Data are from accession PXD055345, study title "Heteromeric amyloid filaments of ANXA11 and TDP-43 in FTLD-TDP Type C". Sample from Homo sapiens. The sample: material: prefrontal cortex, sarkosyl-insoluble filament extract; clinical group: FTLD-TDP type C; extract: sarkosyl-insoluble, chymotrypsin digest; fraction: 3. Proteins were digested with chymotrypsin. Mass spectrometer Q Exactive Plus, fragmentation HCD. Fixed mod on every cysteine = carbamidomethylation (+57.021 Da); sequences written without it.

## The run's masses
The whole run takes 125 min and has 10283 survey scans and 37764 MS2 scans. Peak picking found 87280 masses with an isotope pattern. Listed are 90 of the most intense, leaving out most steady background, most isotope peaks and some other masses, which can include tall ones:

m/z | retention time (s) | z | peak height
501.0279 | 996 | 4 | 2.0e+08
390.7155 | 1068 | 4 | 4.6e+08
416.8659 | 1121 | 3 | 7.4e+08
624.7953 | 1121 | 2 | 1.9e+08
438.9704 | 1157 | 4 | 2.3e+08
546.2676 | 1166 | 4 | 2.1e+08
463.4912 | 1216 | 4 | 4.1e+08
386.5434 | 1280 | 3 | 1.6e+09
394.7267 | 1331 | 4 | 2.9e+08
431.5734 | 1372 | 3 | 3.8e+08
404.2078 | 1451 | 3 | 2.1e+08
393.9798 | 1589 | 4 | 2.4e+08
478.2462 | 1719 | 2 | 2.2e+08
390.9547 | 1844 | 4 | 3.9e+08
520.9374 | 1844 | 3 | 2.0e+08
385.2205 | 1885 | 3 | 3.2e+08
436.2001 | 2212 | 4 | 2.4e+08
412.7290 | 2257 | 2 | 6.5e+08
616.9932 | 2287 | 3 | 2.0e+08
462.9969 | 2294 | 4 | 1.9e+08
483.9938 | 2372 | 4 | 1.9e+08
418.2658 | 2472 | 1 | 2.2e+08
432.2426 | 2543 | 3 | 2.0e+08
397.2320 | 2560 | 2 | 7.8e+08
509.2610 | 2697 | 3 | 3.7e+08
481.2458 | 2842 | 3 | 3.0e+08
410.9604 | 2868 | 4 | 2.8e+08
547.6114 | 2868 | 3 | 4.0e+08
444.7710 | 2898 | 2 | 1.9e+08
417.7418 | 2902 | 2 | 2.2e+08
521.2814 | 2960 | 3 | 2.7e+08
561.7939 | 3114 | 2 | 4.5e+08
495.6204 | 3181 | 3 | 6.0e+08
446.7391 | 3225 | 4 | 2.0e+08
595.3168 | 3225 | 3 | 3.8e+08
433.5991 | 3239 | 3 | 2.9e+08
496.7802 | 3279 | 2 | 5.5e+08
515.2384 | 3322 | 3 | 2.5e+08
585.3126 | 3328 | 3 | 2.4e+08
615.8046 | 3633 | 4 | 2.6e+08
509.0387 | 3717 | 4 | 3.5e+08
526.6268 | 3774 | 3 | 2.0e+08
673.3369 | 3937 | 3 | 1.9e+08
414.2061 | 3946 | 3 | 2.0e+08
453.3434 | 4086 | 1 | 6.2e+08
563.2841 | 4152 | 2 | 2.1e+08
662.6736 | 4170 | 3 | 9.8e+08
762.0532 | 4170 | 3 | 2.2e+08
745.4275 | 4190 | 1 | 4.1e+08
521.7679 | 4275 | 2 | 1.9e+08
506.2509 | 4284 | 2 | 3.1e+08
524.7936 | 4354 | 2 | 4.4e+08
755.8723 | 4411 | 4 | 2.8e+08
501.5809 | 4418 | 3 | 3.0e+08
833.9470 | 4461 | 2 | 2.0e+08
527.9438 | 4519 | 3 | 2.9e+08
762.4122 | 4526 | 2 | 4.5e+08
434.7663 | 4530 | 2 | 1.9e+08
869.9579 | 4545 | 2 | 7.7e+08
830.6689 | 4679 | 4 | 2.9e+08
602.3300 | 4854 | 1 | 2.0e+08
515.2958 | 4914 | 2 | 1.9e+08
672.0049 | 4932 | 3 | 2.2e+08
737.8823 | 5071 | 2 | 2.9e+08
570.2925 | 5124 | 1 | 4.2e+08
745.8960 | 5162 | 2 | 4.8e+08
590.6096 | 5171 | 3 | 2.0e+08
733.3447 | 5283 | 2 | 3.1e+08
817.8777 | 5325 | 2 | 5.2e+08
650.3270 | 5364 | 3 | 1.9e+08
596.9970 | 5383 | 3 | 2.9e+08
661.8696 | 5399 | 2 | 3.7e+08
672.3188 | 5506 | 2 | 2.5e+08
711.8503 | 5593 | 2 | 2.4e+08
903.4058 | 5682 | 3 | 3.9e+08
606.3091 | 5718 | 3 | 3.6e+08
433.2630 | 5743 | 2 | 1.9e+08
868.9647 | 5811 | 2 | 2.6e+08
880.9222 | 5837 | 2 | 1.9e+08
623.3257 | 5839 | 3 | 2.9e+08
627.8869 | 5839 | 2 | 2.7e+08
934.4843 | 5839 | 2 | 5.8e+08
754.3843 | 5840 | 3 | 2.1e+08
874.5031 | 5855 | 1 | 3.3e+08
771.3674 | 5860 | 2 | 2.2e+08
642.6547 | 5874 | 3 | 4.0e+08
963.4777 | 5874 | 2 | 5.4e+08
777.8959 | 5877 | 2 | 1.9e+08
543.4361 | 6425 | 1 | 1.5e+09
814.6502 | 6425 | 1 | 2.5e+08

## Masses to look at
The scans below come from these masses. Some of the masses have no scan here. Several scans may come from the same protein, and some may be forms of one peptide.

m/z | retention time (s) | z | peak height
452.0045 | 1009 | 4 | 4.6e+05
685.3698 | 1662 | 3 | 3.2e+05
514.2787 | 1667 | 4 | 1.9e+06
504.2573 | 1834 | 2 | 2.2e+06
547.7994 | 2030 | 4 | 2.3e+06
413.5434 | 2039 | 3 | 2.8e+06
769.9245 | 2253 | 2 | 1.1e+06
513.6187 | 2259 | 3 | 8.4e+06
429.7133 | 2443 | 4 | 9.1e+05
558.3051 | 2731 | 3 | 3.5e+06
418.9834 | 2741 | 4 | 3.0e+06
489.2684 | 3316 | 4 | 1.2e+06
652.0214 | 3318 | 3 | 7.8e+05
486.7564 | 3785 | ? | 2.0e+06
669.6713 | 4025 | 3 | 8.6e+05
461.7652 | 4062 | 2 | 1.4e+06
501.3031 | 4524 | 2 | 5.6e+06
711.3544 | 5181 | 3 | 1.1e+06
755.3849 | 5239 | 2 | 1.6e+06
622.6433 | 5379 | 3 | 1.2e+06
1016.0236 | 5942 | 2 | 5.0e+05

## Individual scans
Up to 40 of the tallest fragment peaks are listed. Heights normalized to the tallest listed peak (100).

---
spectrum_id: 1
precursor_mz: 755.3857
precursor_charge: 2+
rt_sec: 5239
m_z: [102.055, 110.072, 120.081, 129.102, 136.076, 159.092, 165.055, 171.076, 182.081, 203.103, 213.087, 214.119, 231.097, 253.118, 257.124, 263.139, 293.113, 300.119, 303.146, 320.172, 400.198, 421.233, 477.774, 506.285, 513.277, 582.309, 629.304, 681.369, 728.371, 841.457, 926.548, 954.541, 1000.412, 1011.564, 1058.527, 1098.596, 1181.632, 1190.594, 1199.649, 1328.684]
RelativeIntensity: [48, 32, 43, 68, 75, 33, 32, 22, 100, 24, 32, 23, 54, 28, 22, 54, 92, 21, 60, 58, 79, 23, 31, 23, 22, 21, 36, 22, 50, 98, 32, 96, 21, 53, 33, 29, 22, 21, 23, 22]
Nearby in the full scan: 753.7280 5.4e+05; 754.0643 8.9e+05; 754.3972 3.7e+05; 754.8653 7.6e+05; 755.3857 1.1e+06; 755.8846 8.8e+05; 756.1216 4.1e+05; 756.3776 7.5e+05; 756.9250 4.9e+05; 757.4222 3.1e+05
Sequence: YRPPDVLLGSTEY
Conf.: very strong, 99%
Source protein: Cyclin-dependent kinase 18 (CDK18, Q07002) (or a close relative)
Peak labels: 182.08 y1 | 841.46 b7 | 954.54 b8 | 293.11 y2-H2O | 400.20 b3-NH3 | 136.08 imm. Y | 303.15 b2-NH3 | 320.17 b2 | 231.10 int TE | 1011.56 b9 | 728.37 b6 | 102.06 imm. E | 629.30 b5 | 213.09 int PD | 926.55 a8 | 477.77 b8 2+ | 1098.60 b10 | 203.10 int TE-CO | 1199.65 b11 | 506.29 b9 2+ | 421.23 b7 2+ | 1328.68 b12 | 1181.63 b11-H2O | 1190.59 y11

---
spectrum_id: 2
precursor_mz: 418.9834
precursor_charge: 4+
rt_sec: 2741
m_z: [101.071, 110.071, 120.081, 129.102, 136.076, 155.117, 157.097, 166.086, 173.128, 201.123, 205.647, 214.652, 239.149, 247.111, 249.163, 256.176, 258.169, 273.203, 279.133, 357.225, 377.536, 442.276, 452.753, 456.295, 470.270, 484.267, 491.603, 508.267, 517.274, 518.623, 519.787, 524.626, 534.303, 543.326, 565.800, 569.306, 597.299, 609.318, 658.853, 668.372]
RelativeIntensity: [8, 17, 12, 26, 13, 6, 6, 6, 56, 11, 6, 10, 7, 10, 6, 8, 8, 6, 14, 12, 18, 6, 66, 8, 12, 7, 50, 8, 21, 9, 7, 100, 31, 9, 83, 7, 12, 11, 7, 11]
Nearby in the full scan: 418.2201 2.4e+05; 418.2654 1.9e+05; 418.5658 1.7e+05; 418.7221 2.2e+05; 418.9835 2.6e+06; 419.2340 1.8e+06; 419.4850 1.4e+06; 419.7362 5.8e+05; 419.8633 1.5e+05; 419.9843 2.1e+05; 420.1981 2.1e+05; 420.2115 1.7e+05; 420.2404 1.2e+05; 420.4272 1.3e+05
Sequence: TVRVSPEVRDVRPY
Conf.: very strong, 99%
Source protein: Leucine-rich repeat-containing protein 47 (LRRC47, Q8N1G4)
Peak labels: 524.63 y13 3+ | 565.80 y9 2+ | 452.75 y7 2+ | 173.13 a2 | 491.60 y12 3+ | 534.30 y4 | 517.27 y8 2+ | 377.54 y9 3+ | 279.13 y2 | 136.08 imm. Y | 357.23 b3 | 597.30 int PEVRD | 470.27 int VRDV | 609.32 y10 2+ | 201.12 b2 | 543.33 b5 | 508.27 y8-H2O 2+ | 456.30 b4 | 256.18 int VR | 658.85 y11 2+ | 442.28 int VRVS

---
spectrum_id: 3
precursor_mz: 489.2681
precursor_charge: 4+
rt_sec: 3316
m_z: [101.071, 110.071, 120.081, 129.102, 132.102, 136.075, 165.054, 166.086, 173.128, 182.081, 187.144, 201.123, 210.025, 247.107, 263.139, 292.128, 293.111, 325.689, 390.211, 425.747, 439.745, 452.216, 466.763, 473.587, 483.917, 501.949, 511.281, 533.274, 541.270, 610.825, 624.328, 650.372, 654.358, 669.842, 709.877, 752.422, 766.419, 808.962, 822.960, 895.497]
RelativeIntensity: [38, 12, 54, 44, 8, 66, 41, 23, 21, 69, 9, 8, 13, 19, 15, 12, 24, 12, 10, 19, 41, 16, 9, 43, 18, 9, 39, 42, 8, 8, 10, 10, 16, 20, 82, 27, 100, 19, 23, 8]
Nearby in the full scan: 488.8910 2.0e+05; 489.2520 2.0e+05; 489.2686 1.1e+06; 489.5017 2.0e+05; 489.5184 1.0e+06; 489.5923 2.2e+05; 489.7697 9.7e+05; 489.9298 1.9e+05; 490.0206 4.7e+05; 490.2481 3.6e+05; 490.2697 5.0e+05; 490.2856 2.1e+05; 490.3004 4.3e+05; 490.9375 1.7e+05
Sequence: HRKIDEVPSRAELIQY
Conf.: strong, 90%
Source protein: Coiled-coil domain-containing protein 93 (CCDC93, Q567U6)
Peak labels: 766.42 b13 2+ | 709.88 b12 2+ | 182.08 y1 | 136.08 imm. Y | 473.59 b12 3+ | 439.75 b7 2+ | 511.28 b13 3+ | 101.07 imm. Q | 293.11 y2-NH3 | 822.96 b14 2+ | 654.36 int PSRAEL | 292.13 y2-H2O | 110.07 imm. H | 325.69 b5 2+ | 650.37 b5 | 390.21 b6 2+ | 541.27 int PSRAE

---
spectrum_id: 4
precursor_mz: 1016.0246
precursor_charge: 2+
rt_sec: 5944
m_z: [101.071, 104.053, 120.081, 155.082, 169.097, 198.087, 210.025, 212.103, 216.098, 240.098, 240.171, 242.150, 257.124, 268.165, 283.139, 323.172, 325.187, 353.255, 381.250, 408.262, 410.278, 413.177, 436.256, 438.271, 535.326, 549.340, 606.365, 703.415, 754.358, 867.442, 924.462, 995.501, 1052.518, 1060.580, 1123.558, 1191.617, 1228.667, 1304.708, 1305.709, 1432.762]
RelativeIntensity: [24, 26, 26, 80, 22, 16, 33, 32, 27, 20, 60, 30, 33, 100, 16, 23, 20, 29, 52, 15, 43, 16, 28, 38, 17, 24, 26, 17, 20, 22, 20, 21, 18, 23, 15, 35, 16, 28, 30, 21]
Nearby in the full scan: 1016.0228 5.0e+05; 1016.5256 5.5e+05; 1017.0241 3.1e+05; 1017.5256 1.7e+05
Sequence: no reliable match

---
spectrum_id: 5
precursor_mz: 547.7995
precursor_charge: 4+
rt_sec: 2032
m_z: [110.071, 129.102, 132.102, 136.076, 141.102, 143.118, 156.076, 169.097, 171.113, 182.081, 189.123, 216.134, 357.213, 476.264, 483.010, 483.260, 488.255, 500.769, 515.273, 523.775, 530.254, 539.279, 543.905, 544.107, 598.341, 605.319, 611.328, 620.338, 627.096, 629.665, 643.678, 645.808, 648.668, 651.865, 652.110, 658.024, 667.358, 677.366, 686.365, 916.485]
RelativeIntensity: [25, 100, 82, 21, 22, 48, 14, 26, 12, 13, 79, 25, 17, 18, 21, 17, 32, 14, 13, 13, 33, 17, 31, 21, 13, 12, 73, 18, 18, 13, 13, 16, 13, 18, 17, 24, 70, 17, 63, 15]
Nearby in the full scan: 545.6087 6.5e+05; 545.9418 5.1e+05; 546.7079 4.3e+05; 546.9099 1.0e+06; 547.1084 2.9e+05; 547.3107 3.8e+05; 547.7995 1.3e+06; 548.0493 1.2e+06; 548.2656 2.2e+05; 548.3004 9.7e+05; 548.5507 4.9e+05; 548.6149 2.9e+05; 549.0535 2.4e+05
Sequence: SRQSKMEKAEDKKTALPAGL
Conf.: strong, 90%
Source protein: Coiled-coil domain-containing protein 93 (CCDC93, Q567U6)
Peak labels: 132.10 y1 | 189.12 y2 | 611.33 b16 3+ | 667.36 b18 3+ | 686.37 b19 3+ | 488.26 b8 2+ | 169.10 int PA | 216.13 int SK | 141.10 int PA-CO | 357.21 y4 | 645.81 b11 2+ | 916.49 b16 2+ | 643.68 b17 3+ | 598.34 y12-H2O 2+ | 523.78 b9 2+ | 171.11 y2-H2O

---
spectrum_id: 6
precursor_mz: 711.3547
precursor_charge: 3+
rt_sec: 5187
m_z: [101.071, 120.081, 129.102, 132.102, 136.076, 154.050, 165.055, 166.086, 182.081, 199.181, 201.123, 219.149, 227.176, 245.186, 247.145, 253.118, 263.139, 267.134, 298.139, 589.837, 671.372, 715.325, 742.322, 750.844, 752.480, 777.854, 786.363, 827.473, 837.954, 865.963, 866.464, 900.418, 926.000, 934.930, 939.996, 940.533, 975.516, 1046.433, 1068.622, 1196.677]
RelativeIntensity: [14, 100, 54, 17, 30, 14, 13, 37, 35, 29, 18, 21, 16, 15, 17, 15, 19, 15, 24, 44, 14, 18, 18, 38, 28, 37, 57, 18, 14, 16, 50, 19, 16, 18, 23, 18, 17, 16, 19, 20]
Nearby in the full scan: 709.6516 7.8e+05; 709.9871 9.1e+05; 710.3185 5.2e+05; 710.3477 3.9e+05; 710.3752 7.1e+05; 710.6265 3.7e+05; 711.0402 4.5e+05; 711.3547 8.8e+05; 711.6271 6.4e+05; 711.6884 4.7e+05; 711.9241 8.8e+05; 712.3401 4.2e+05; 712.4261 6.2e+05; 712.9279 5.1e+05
Sequence: RIEMNKADNDAGNAAIDSLL at M+1
Conf.: strong, 90%
Source protein: Iron-sulfur clusters transporter ABCB7, mitochondrial (ABCB7, O75027)
Peak labels: 786.36 b15 2+ | 750.84 b14 2+ | 777.85 b15-NH3 2+ | 900.42 b17 2+ | 934.93 b18-H2O 2+ | 715.33 b13 2+ | 132.10 y1 | 227.18 y2-H2O | 245.19 y2

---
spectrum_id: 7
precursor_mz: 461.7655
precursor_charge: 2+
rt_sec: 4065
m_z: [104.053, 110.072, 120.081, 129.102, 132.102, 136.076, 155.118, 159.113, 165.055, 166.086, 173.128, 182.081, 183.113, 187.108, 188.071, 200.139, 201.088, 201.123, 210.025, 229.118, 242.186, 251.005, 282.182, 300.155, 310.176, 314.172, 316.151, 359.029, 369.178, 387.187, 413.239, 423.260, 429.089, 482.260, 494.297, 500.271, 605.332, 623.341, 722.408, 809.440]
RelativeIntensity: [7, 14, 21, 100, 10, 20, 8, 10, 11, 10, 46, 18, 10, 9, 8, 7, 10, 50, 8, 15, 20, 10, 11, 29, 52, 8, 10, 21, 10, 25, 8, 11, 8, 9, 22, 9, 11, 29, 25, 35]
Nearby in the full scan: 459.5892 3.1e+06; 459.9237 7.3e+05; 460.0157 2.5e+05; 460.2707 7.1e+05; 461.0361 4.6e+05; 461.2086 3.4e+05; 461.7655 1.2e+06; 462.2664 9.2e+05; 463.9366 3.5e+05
Sequence: LSVEALKY
Conf.: very strong, 99%
Source protein: MICOS complex subunit MIC60 (IMMT, Q16891)
Peak labels: 310.18 y2 | 201.12 b2 | 173.13 a2 | 809.44 y7 | 300.16 int VEA | 623.34 y5 | 722.41 y6 | 387.19 int SVEA | 494.30 y4 | 242.19 int LK | 136.08 imm. Y | 182.08 y1 | 229.12 int VE | 423.26 y3 | 605.33 y5-H2O | 282.18 b3-H2O | 183.11 b2-H2O | 159.11 int SV-CO | 316.15 int SVE | 201.09 int EA | 500.27 b5 | 482.26 b5-H2O | 187.11 int SV | 314.17 int EAL | 413.24 int VEAL

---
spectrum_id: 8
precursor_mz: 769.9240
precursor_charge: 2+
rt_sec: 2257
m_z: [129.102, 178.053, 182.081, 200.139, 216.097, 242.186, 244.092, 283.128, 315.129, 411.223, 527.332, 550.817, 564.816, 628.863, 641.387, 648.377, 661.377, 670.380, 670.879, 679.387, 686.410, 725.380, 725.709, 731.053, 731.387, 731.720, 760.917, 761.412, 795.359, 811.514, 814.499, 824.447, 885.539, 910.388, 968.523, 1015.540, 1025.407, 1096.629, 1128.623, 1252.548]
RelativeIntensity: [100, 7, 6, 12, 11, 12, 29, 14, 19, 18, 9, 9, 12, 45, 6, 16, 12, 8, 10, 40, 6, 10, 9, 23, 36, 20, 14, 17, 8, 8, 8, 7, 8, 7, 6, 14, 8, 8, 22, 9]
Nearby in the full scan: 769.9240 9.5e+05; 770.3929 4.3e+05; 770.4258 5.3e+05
Sequence: NEAKKTLTELKTY
Conf.: very strong, 99%
Source protein: Coiled-coil domain-containing protein 93 (CCDC93, Q567U6)
Peak labels: 628.86 b11 2+ | 679.39 b12 2+ | 244.09 b2 | 1128.62 b10 | 315.13 b3 | 411.22 y3 | 761.41 parent-NH3 2+ | 648.38 y11 2+ | 283.13 y2 | 760.92 parent-H2O 2+ | 1015.54 b9 | 564.82 b10 2+ | 200.14 int AK | 242.19 int LK | 216.10 a2 | 670.88 b12-NH3 2+ | 1096.63 y9 | 670.38 b12-H2O 2+ | 968.52 y8 | 182.08 y1

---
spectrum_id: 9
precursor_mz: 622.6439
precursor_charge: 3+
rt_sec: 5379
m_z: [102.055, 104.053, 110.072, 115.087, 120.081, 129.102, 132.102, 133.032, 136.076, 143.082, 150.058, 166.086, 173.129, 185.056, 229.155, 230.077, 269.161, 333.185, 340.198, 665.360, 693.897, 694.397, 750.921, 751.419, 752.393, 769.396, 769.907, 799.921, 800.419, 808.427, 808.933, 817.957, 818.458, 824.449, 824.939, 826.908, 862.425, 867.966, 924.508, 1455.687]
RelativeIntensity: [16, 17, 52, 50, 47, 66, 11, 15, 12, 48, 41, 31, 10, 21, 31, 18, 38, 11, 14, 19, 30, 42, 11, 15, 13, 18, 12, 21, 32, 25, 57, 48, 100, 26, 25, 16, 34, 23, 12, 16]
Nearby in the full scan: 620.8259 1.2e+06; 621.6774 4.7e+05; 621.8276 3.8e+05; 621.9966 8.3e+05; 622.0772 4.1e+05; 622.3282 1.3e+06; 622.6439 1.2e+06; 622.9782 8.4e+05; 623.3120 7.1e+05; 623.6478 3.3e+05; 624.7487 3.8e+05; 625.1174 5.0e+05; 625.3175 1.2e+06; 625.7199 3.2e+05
Sequence: AAADNCLRELSPDIAHL
Conf.: very strong, 99%
Source protein: Leucine-rich repeat-containing protein 47 (LRRC47, Q8N1G4)
Peak labels: 110.07 imm. H | 115.09 a2 | 143.08 b2 | 269.16 y2 | 862.43 y15 2+ | 665.36 y6 | 769.40 y13 2+ | 826.91 y14 2+ | 102.06 imm. E | 340.20 y3 | 752.39 y7 | 333.19 y6 2+ | 132.10 y1

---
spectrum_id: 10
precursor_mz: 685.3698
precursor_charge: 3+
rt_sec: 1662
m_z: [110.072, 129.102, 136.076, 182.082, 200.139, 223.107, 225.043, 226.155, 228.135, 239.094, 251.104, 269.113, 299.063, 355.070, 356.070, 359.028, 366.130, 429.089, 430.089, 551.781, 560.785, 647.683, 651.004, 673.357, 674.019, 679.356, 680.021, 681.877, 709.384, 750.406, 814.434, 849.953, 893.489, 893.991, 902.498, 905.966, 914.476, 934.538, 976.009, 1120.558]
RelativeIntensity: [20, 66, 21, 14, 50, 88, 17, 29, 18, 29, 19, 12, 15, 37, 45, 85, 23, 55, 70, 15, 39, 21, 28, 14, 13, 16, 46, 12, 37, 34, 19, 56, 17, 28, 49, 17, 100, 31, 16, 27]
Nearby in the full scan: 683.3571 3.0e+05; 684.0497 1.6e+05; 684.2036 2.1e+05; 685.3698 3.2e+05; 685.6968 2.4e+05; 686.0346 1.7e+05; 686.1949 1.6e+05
Sequence: SYDIEERKVPKPKSKSY
Conf.: strong, 90%
Source protein: NADH dehydrogenase [ubiquinone] iron-sulfur protein 4, mitochondrial (NDUFS4, O43181)
Peak labels: 223.11 a2 | 902.50 y15 2+ | 560.79 b9 2+ | 709.38 y6 | 934.54 y8 | 893.99 y15-NH3 2+ | 1120.56 b9 | 366.13 b3 | 136.08 imm. Y | 251.10 b2 | 893.49 b15 2+ | 679.36 parent-H2O 3+ | 551.78 b9-H2O 2+ | 673.36 b11 2+ | 182.08 y1 | 269.11 y2

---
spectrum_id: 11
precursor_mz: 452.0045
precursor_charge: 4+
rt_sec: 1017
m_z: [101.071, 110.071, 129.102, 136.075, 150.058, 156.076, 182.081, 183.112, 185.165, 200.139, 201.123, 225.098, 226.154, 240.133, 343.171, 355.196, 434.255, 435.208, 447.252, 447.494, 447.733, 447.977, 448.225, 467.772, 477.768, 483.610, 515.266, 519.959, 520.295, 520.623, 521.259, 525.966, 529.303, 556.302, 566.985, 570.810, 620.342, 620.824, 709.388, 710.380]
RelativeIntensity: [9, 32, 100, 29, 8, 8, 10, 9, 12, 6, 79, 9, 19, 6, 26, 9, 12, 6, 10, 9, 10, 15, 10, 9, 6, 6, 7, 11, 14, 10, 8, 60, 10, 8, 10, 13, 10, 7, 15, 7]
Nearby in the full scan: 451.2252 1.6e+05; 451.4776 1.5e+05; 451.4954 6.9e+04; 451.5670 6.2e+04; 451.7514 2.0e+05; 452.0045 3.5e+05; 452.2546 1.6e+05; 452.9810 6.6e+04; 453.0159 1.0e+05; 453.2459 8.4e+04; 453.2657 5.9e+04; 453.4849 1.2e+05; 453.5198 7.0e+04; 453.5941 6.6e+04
Sequence: DIEERKVPKPKSKSY at M+1
Conf.: moderate, 80%
Source protein: NADH dehydrogenase [ubiquinone] iron-sulfur protein 4, mitochondrial (NDUFS4, O43181), if the peptide is right
Peak labels: 201.12 a2 | 525.97 y13 3+ | 136.08 imm. Y | 709.39 y6 | 182.08 y1 | 447.25 parent-H2O 4+ | 355.20 y6 2+ | 447.49 parent-NH3 4+ | 467.77 y8 2+

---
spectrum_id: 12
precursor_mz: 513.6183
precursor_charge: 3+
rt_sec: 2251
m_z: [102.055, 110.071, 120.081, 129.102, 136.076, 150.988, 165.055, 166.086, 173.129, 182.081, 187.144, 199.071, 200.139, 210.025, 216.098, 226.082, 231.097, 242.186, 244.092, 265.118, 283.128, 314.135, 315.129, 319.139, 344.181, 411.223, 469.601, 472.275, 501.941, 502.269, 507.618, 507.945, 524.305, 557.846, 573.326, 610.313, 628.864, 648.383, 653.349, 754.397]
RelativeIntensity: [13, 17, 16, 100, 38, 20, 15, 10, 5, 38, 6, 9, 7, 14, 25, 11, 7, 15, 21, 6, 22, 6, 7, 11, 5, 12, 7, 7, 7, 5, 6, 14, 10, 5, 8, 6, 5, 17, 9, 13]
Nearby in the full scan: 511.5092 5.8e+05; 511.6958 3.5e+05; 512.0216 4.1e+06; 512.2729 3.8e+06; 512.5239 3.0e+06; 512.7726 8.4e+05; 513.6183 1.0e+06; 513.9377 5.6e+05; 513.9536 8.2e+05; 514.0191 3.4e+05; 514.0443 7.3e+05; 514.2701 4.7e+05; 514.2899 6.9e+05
The same neutral mass as scan 8, in a different charge state and at about the same time. The peaks in common include scan 8's b2, b3, b11 2+, y1, y2, y3 and y11 2+.
Sequence: NEAKKTLTELKTY
Conf.: very strong, 99%
Source protein: Coiled-coil domain-containing protein 93 (CCDC93, Q567U6)
Peak labels: 136.08 imm. Y | 182.08 y1 | 216.10 a2 | 283.13 y2 | 244.09 b2 | 648.38 y11 2+ | 242.19 int LK | 507.95 parent-NH3 3+ | 102.06 imm. E | 754.40 y6 | 411.22 y3 | 226.08 b2-H2O | 524.31 y4 | 653.35 y5 | 200.14 int AK | 231.10 int TE | 472.28 int TELK | 315.13 b3 | 265.12 y2-H2O | 507.62 parent-H2O 3+ | 344.18 int LTE | 628.86 b11 2+

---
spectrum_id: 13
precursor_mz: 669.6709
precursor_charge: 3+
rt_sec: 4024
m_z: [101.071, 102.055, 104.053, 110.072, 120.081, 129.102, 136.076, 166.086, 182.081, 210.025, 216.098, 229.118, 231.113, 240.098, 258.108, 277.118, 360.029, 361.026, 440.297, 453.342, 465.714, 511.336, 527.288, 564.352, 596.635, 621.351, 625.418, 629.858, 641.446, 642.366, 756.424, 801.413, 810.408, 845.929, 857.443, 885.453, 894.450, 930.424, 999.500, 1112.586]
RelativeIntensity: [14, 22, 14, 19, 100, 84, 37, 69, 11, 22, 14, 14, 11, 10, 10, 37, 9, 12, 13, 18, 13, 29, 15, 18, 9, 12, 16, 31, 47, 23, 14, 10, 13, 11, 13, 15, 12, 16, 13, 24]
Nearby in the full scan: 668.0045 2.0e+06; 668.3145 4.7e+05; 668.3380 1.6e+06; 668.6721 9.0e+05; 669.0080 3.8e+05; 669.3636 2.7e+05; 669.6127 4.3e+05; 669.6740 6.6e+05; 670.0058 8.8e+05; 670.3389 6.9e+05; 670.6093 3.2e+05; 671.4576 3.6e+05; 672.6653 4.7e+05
Sequence: RALVAMNENLKSQEQEF
Conf.: very strong, 99%
Source protein: Coiled-coil domain-containing protein 93 (CCDC93, Q567U6)
Peak labels: 120.08 imm. F | 166.09 y1 | 277.12 y2-H2O | 511.34 b5 | 1112.59 b10 | 642.37 b6 | 102.06 imm. E | 885.45 b8 | 101.07 imm. Q | 104.05 imm. M | 756.42 b7 | 999.50 b9 | 440.30 b4

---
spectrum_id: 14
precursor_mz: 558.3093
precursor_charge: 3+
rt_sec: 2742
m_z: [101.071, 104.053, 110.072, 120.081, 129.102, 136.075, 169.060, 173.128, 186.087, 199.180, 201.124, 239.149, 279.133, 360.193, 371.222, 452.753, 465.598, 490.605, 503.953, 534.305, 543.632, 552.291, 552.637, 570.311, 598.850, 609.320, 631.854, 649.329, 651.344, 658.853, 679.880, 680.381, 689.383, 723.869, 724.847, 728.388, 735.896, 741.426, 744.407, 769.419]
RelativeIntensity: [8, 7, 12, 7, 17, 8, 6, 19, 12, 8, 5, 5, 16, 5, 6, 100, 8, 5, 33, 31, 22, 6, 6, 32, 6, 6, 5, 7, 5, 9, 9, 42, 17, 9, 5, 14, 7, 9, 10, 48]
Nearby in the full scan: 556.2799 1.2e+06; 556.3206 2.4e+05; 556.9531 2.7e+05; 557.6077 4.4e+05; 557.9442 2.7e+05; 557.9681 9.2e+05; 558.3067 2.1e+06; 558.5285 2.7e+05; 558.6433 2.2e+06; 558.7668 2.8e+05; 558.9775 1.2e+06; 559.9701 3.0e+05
Same neutral mass as scan 2, at another charge and at about the same time. The peaks in common include that scan's b2, y2, y4, y7 2+, y10 2+ and y11 2+.
Sequence: TVRVSPEVRDVRPY
Conf.: very strong, 99%
Source protein: Leucine-rich repeat-containing protein 47 (LRRC47, Q8N1G4)
Peak labels: 452.75 y7 2+ | 769.42 b7 | 570.31 b10 2+ | 534.31 y4 | 173.13 a2 | 689.38 b12-NH3 2+ | 279.13 y2 | 728.39 y12-NH3 2+ | 741.43 a7 | 658.85 y11 2+ | 136.08 imm. Y | 649.33 y5 | 552.64 parent-NH3 3+ | 609.32 y10 2+ | 201.12 b2

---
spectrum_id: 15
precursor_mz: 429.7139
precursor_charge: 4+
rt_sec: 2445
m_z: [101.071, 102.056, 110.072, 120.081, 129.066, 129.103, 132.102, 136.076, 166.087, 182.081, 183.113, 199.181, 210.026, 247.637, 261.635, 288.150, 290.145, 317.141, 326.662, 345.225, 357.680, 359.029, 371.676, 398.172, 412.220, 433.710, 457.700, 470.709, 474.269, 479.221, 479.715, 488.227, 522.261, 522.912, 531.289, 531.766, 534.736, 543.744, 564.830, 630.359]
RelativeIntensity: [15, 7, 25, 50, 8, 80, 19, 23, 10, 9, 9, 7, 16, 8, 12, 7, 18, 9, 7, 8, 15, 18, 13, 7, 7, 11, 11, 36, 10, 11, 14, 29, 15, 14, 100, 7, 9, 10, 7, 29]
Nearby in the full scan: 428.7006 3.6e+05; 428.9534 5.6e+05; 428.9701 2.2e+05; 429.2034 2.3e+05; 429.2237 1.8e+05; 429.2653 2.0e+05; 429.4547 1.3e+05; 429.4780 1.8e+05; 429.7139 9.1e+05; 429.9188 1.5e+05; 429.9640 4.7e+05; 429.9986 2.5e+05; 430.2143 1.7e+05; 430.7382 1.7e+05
Sequence: RMPHGYDTQVGERGL
Conf.: very strong, 99%
Source protein: Iron-sulfur clusters transporter ABCB7, mitochondrial (ABCB7, O75027)
Peak labels: 531.29 y5 | 470.71 b8-H2O 2+ | 630.36 y6 | 110.07 imm. H | 136.08 imm. Y | 132.10 y1 | 290.15 b5 2+ | 522.26 b4 | 101.07 imm. Q | 479.72 b8 2+ | 371.68 b6 2+ | 261.64 b4 2+ | 543.74 b9 2+ | 474.27 y4 | 534.74 b9-H2O 2+ | 345.23 y3 | 288.15 b2 | 102.06 imm. E

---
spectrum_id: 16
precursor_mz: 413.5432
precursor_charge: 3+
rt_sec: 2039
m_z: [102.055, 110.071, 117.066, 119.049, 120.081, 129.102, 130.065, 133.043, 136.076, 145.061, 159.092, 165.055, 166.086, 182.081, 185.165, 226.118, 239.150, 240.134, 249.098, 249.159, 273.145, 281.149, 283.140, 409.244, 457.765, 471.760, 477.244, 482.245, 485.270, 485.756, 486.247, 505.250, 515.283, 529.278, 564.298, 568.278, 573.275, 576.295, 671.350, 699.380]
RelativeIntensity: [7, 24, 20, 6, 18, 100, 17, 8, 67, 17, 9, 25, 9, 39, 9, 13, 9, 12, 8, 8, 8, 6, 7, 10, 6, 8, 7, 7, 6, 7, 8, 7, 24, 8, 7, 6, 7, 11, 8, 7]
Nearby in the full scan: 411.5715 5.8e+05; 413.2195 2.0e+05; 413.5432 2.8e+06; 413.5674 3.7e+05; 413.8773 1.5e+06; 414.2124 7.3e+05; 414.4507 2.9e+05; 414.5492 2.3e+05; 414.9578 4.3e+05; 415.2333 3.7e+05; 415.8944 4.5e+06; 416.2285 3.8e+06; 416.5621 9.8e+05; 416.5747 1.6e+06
Sequence: SGNKWEQKVY
Conf.: very strong, 99%
Source protein: Large ribosomal subunit protein uL13m (MRPL13, Q9BYD1)
Peak labels: 136.08 imm. Y | 182.08 y1 | 117.07 a2 | 145.06 b2 | 576.30 y9 2+ | 409.24 y3 | 159.09 imm. W | 486.25 int GNKW | 529.28 b9 2+ | 102.06 imm. E | 482.25 y7-NH3 2+ | 573.28 b5 | 281.15 y2 | 485.27 int EQKV

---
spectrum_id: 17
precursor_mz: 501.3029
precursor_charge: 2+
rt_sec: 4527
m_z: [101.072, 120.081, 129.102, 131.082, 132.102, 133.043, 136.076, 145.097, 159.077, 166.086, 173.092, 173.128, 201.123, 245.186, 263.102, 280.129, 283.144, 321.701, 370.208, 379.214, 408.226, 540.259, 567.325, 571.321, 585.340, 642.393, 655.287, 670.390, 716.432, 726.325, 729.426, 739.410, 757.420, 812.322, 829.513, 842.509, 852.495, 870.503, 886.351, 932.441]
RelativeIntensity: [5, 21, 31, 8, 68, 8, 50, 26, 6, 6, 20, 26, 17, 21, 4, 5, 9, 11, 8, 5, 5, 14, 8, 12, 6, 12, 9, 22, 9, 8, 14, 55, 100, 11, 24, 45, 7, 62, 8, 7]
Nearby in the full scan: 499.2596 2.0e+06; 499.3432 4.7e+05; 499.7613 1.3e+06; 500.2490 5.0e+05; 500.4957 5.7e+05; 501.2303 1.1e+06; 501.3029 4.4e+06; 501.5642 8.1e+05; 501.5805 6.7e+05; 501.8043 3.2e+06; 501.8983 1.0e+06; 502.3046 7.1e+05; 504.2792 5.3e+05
Sequence: TAIREVSLL
Conf.: very strong, 99%
Source protein: Cyclin-dependent kinase 18 (CDK18, Q07002) (or a close relative)
Peak labels: 757.42 b7 | 132.10 y1 | 870.50 b8 | 739.41 b7-H2O | 842.51 a8 | 145.10 a2 | 173.13 int SL-CO | 829.51 y7 | 670.39 b6 | 245.19 y2 | 173.09 b2 | 201.12 int SL | 729.43 a7 | 642.39 a6 | 571.32 b5 | 716.43 y6 | 370.21 b7-H2O 2+ | 852.50 b8-H2O | 379.21 b7 2+

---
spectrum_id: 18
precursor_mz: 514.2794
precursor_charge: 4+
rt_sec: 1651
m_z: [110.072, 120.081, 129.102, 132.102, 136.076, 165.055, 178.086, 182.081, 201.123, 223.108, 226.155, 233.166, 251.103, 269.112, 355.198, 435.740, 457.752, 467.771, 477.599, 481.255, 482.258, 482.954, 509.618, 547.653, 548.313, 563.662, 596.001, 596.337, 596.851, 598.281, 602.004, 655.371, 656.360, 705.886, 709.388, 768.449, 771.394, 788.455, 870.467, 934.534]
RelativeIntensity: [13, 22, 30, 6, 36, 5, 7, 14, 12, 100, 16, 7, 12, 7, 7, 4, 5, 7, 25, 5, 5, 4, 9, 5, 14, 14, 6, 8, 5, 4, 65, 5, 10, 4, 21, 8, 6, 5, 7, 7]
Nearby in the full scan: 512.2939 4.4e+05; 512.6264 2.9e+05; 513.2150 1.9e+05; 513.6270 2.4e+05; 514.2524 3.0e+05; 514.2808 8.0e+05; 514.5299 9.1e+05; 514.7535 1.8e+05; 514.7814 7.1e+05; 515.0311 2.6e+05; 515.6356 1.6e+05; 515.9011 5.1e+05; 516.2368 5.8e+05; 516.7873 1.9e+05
Same neutral mass as scan 10, at another charge and at about the same time. Shared peaks include scan 10's b2, y1, y2, y6 and y8.
Sequence: SYDIEERKVPKPKSKSY
Conf.: very strong, 99%
Source protein: NADH dehydrogenase [ubiquinone] iron-sulfur protein 4, mitochondrial (NDUFS4, O43181)
Peak labels: 223.11 a2 | 602.00 y15 3+ | 136.08 imm. Y | 709.39 y6 | 226.16 int PK | 182.08 y1 | 563.66 y14 3+ | 251.10 b2 | 656.36 y16 3+ | 596.34 b15 3+ 13C | 355.20 y6 2+ | 467.77 y8 2+ | 269.11 y2 | 934.53 y8 | 596.00 b15 3+ | 482.95 y12 3+

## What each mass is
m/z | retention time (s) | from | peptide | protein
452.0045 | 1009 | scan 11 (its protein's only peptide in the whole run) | DIEERKVPKPKSKSY at M+1 (uncertain) | NDUFS4, if the peptide is right (rests on one peptide)
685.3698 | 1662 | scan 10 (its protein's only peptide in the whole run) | SYDIEERKVPKPKSKSY | NDUFS4 (rests on one peptide)
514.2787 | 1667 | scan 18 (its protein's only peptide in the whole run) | SYDIEERKVPKPKSKSY | NDUFS4 (rests on one peptide)
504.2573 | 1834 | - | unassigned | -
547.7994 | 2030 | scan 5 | SRQSKMEKAEDKKTALPAGL | CCDC93
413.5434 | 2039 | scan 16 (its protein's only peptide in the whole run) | SGNKWEQKVY | MRPL13 (rests on one peptide)
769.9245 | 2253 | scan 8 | NEAKKTLTELKTY | CCDC93
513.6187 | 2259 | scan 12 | NEAKKTLTELKTY | CCDC93
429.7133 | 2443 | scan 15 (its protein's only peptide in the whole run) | RMPHGYDTQVGERGL | ABCB7 (rests on one peptide)
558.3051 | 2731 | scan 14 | TVRVSPEVRDVRPY | LRRC47
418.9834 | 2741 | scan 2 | TVRVSPEVRDVRPY | LRRC47
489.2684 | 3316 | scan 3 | HRKIDEVPSRAELIQY | CCDC93
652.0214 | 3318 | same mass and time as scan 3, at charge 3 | HRKIDEVPSRAELIQY | CCDC93
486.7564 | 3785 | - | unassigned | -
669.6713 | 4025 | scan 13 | RALVAMNENLKSQEQEF | CCDC93
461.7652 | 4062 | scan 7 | LSVEALKY | IMMT
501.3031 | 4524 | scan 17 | TAIREVSLL | CDK18 (or a close relative)
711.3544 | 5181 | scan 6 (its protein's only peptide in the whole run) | RIEMNKADNDAGNAAIDSLL at M+1 | ABCB7 (rests on one peptide)
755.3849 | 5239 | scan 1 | YRPPDVLLGSTEY | CDK18 (or a close relative)
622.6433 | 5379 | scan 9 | AAADNCLRELSPDIAHL | LRRC47
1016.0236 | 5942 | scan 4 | unassigned | -

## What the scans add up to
- Scans 1 and 17: 2 peptides of Cyclin-dependent kinase 18 (CDK18, Q07002). These scans cover residues 186-194 and 306-318 of its 474 residues. Each could also come from a close relative.
- Scans 2, 9 and 14: 2 peptides of Leucine-rich repeat-containing protein 47 (LRRC47, Q8N1G4). These scans cover residues 185-201 and 322-335 of its 583 residues.
- Scans 3, 5, 8, 12 and 13: 4 peptides of Coiled-coil domain-containing protein 93 (CCDC93, Q567U6). These scans cover residues 212-231, 348-360, 387-403 and 482-497 of its 631 residues.
- Scans 6 and 15: 2 peptides of Iron-sulfur clusters transporter ABCB7, mitochondrial (ABCB7, O75027). These scans cover residues 319-338 and 593-607 of its 752 residues.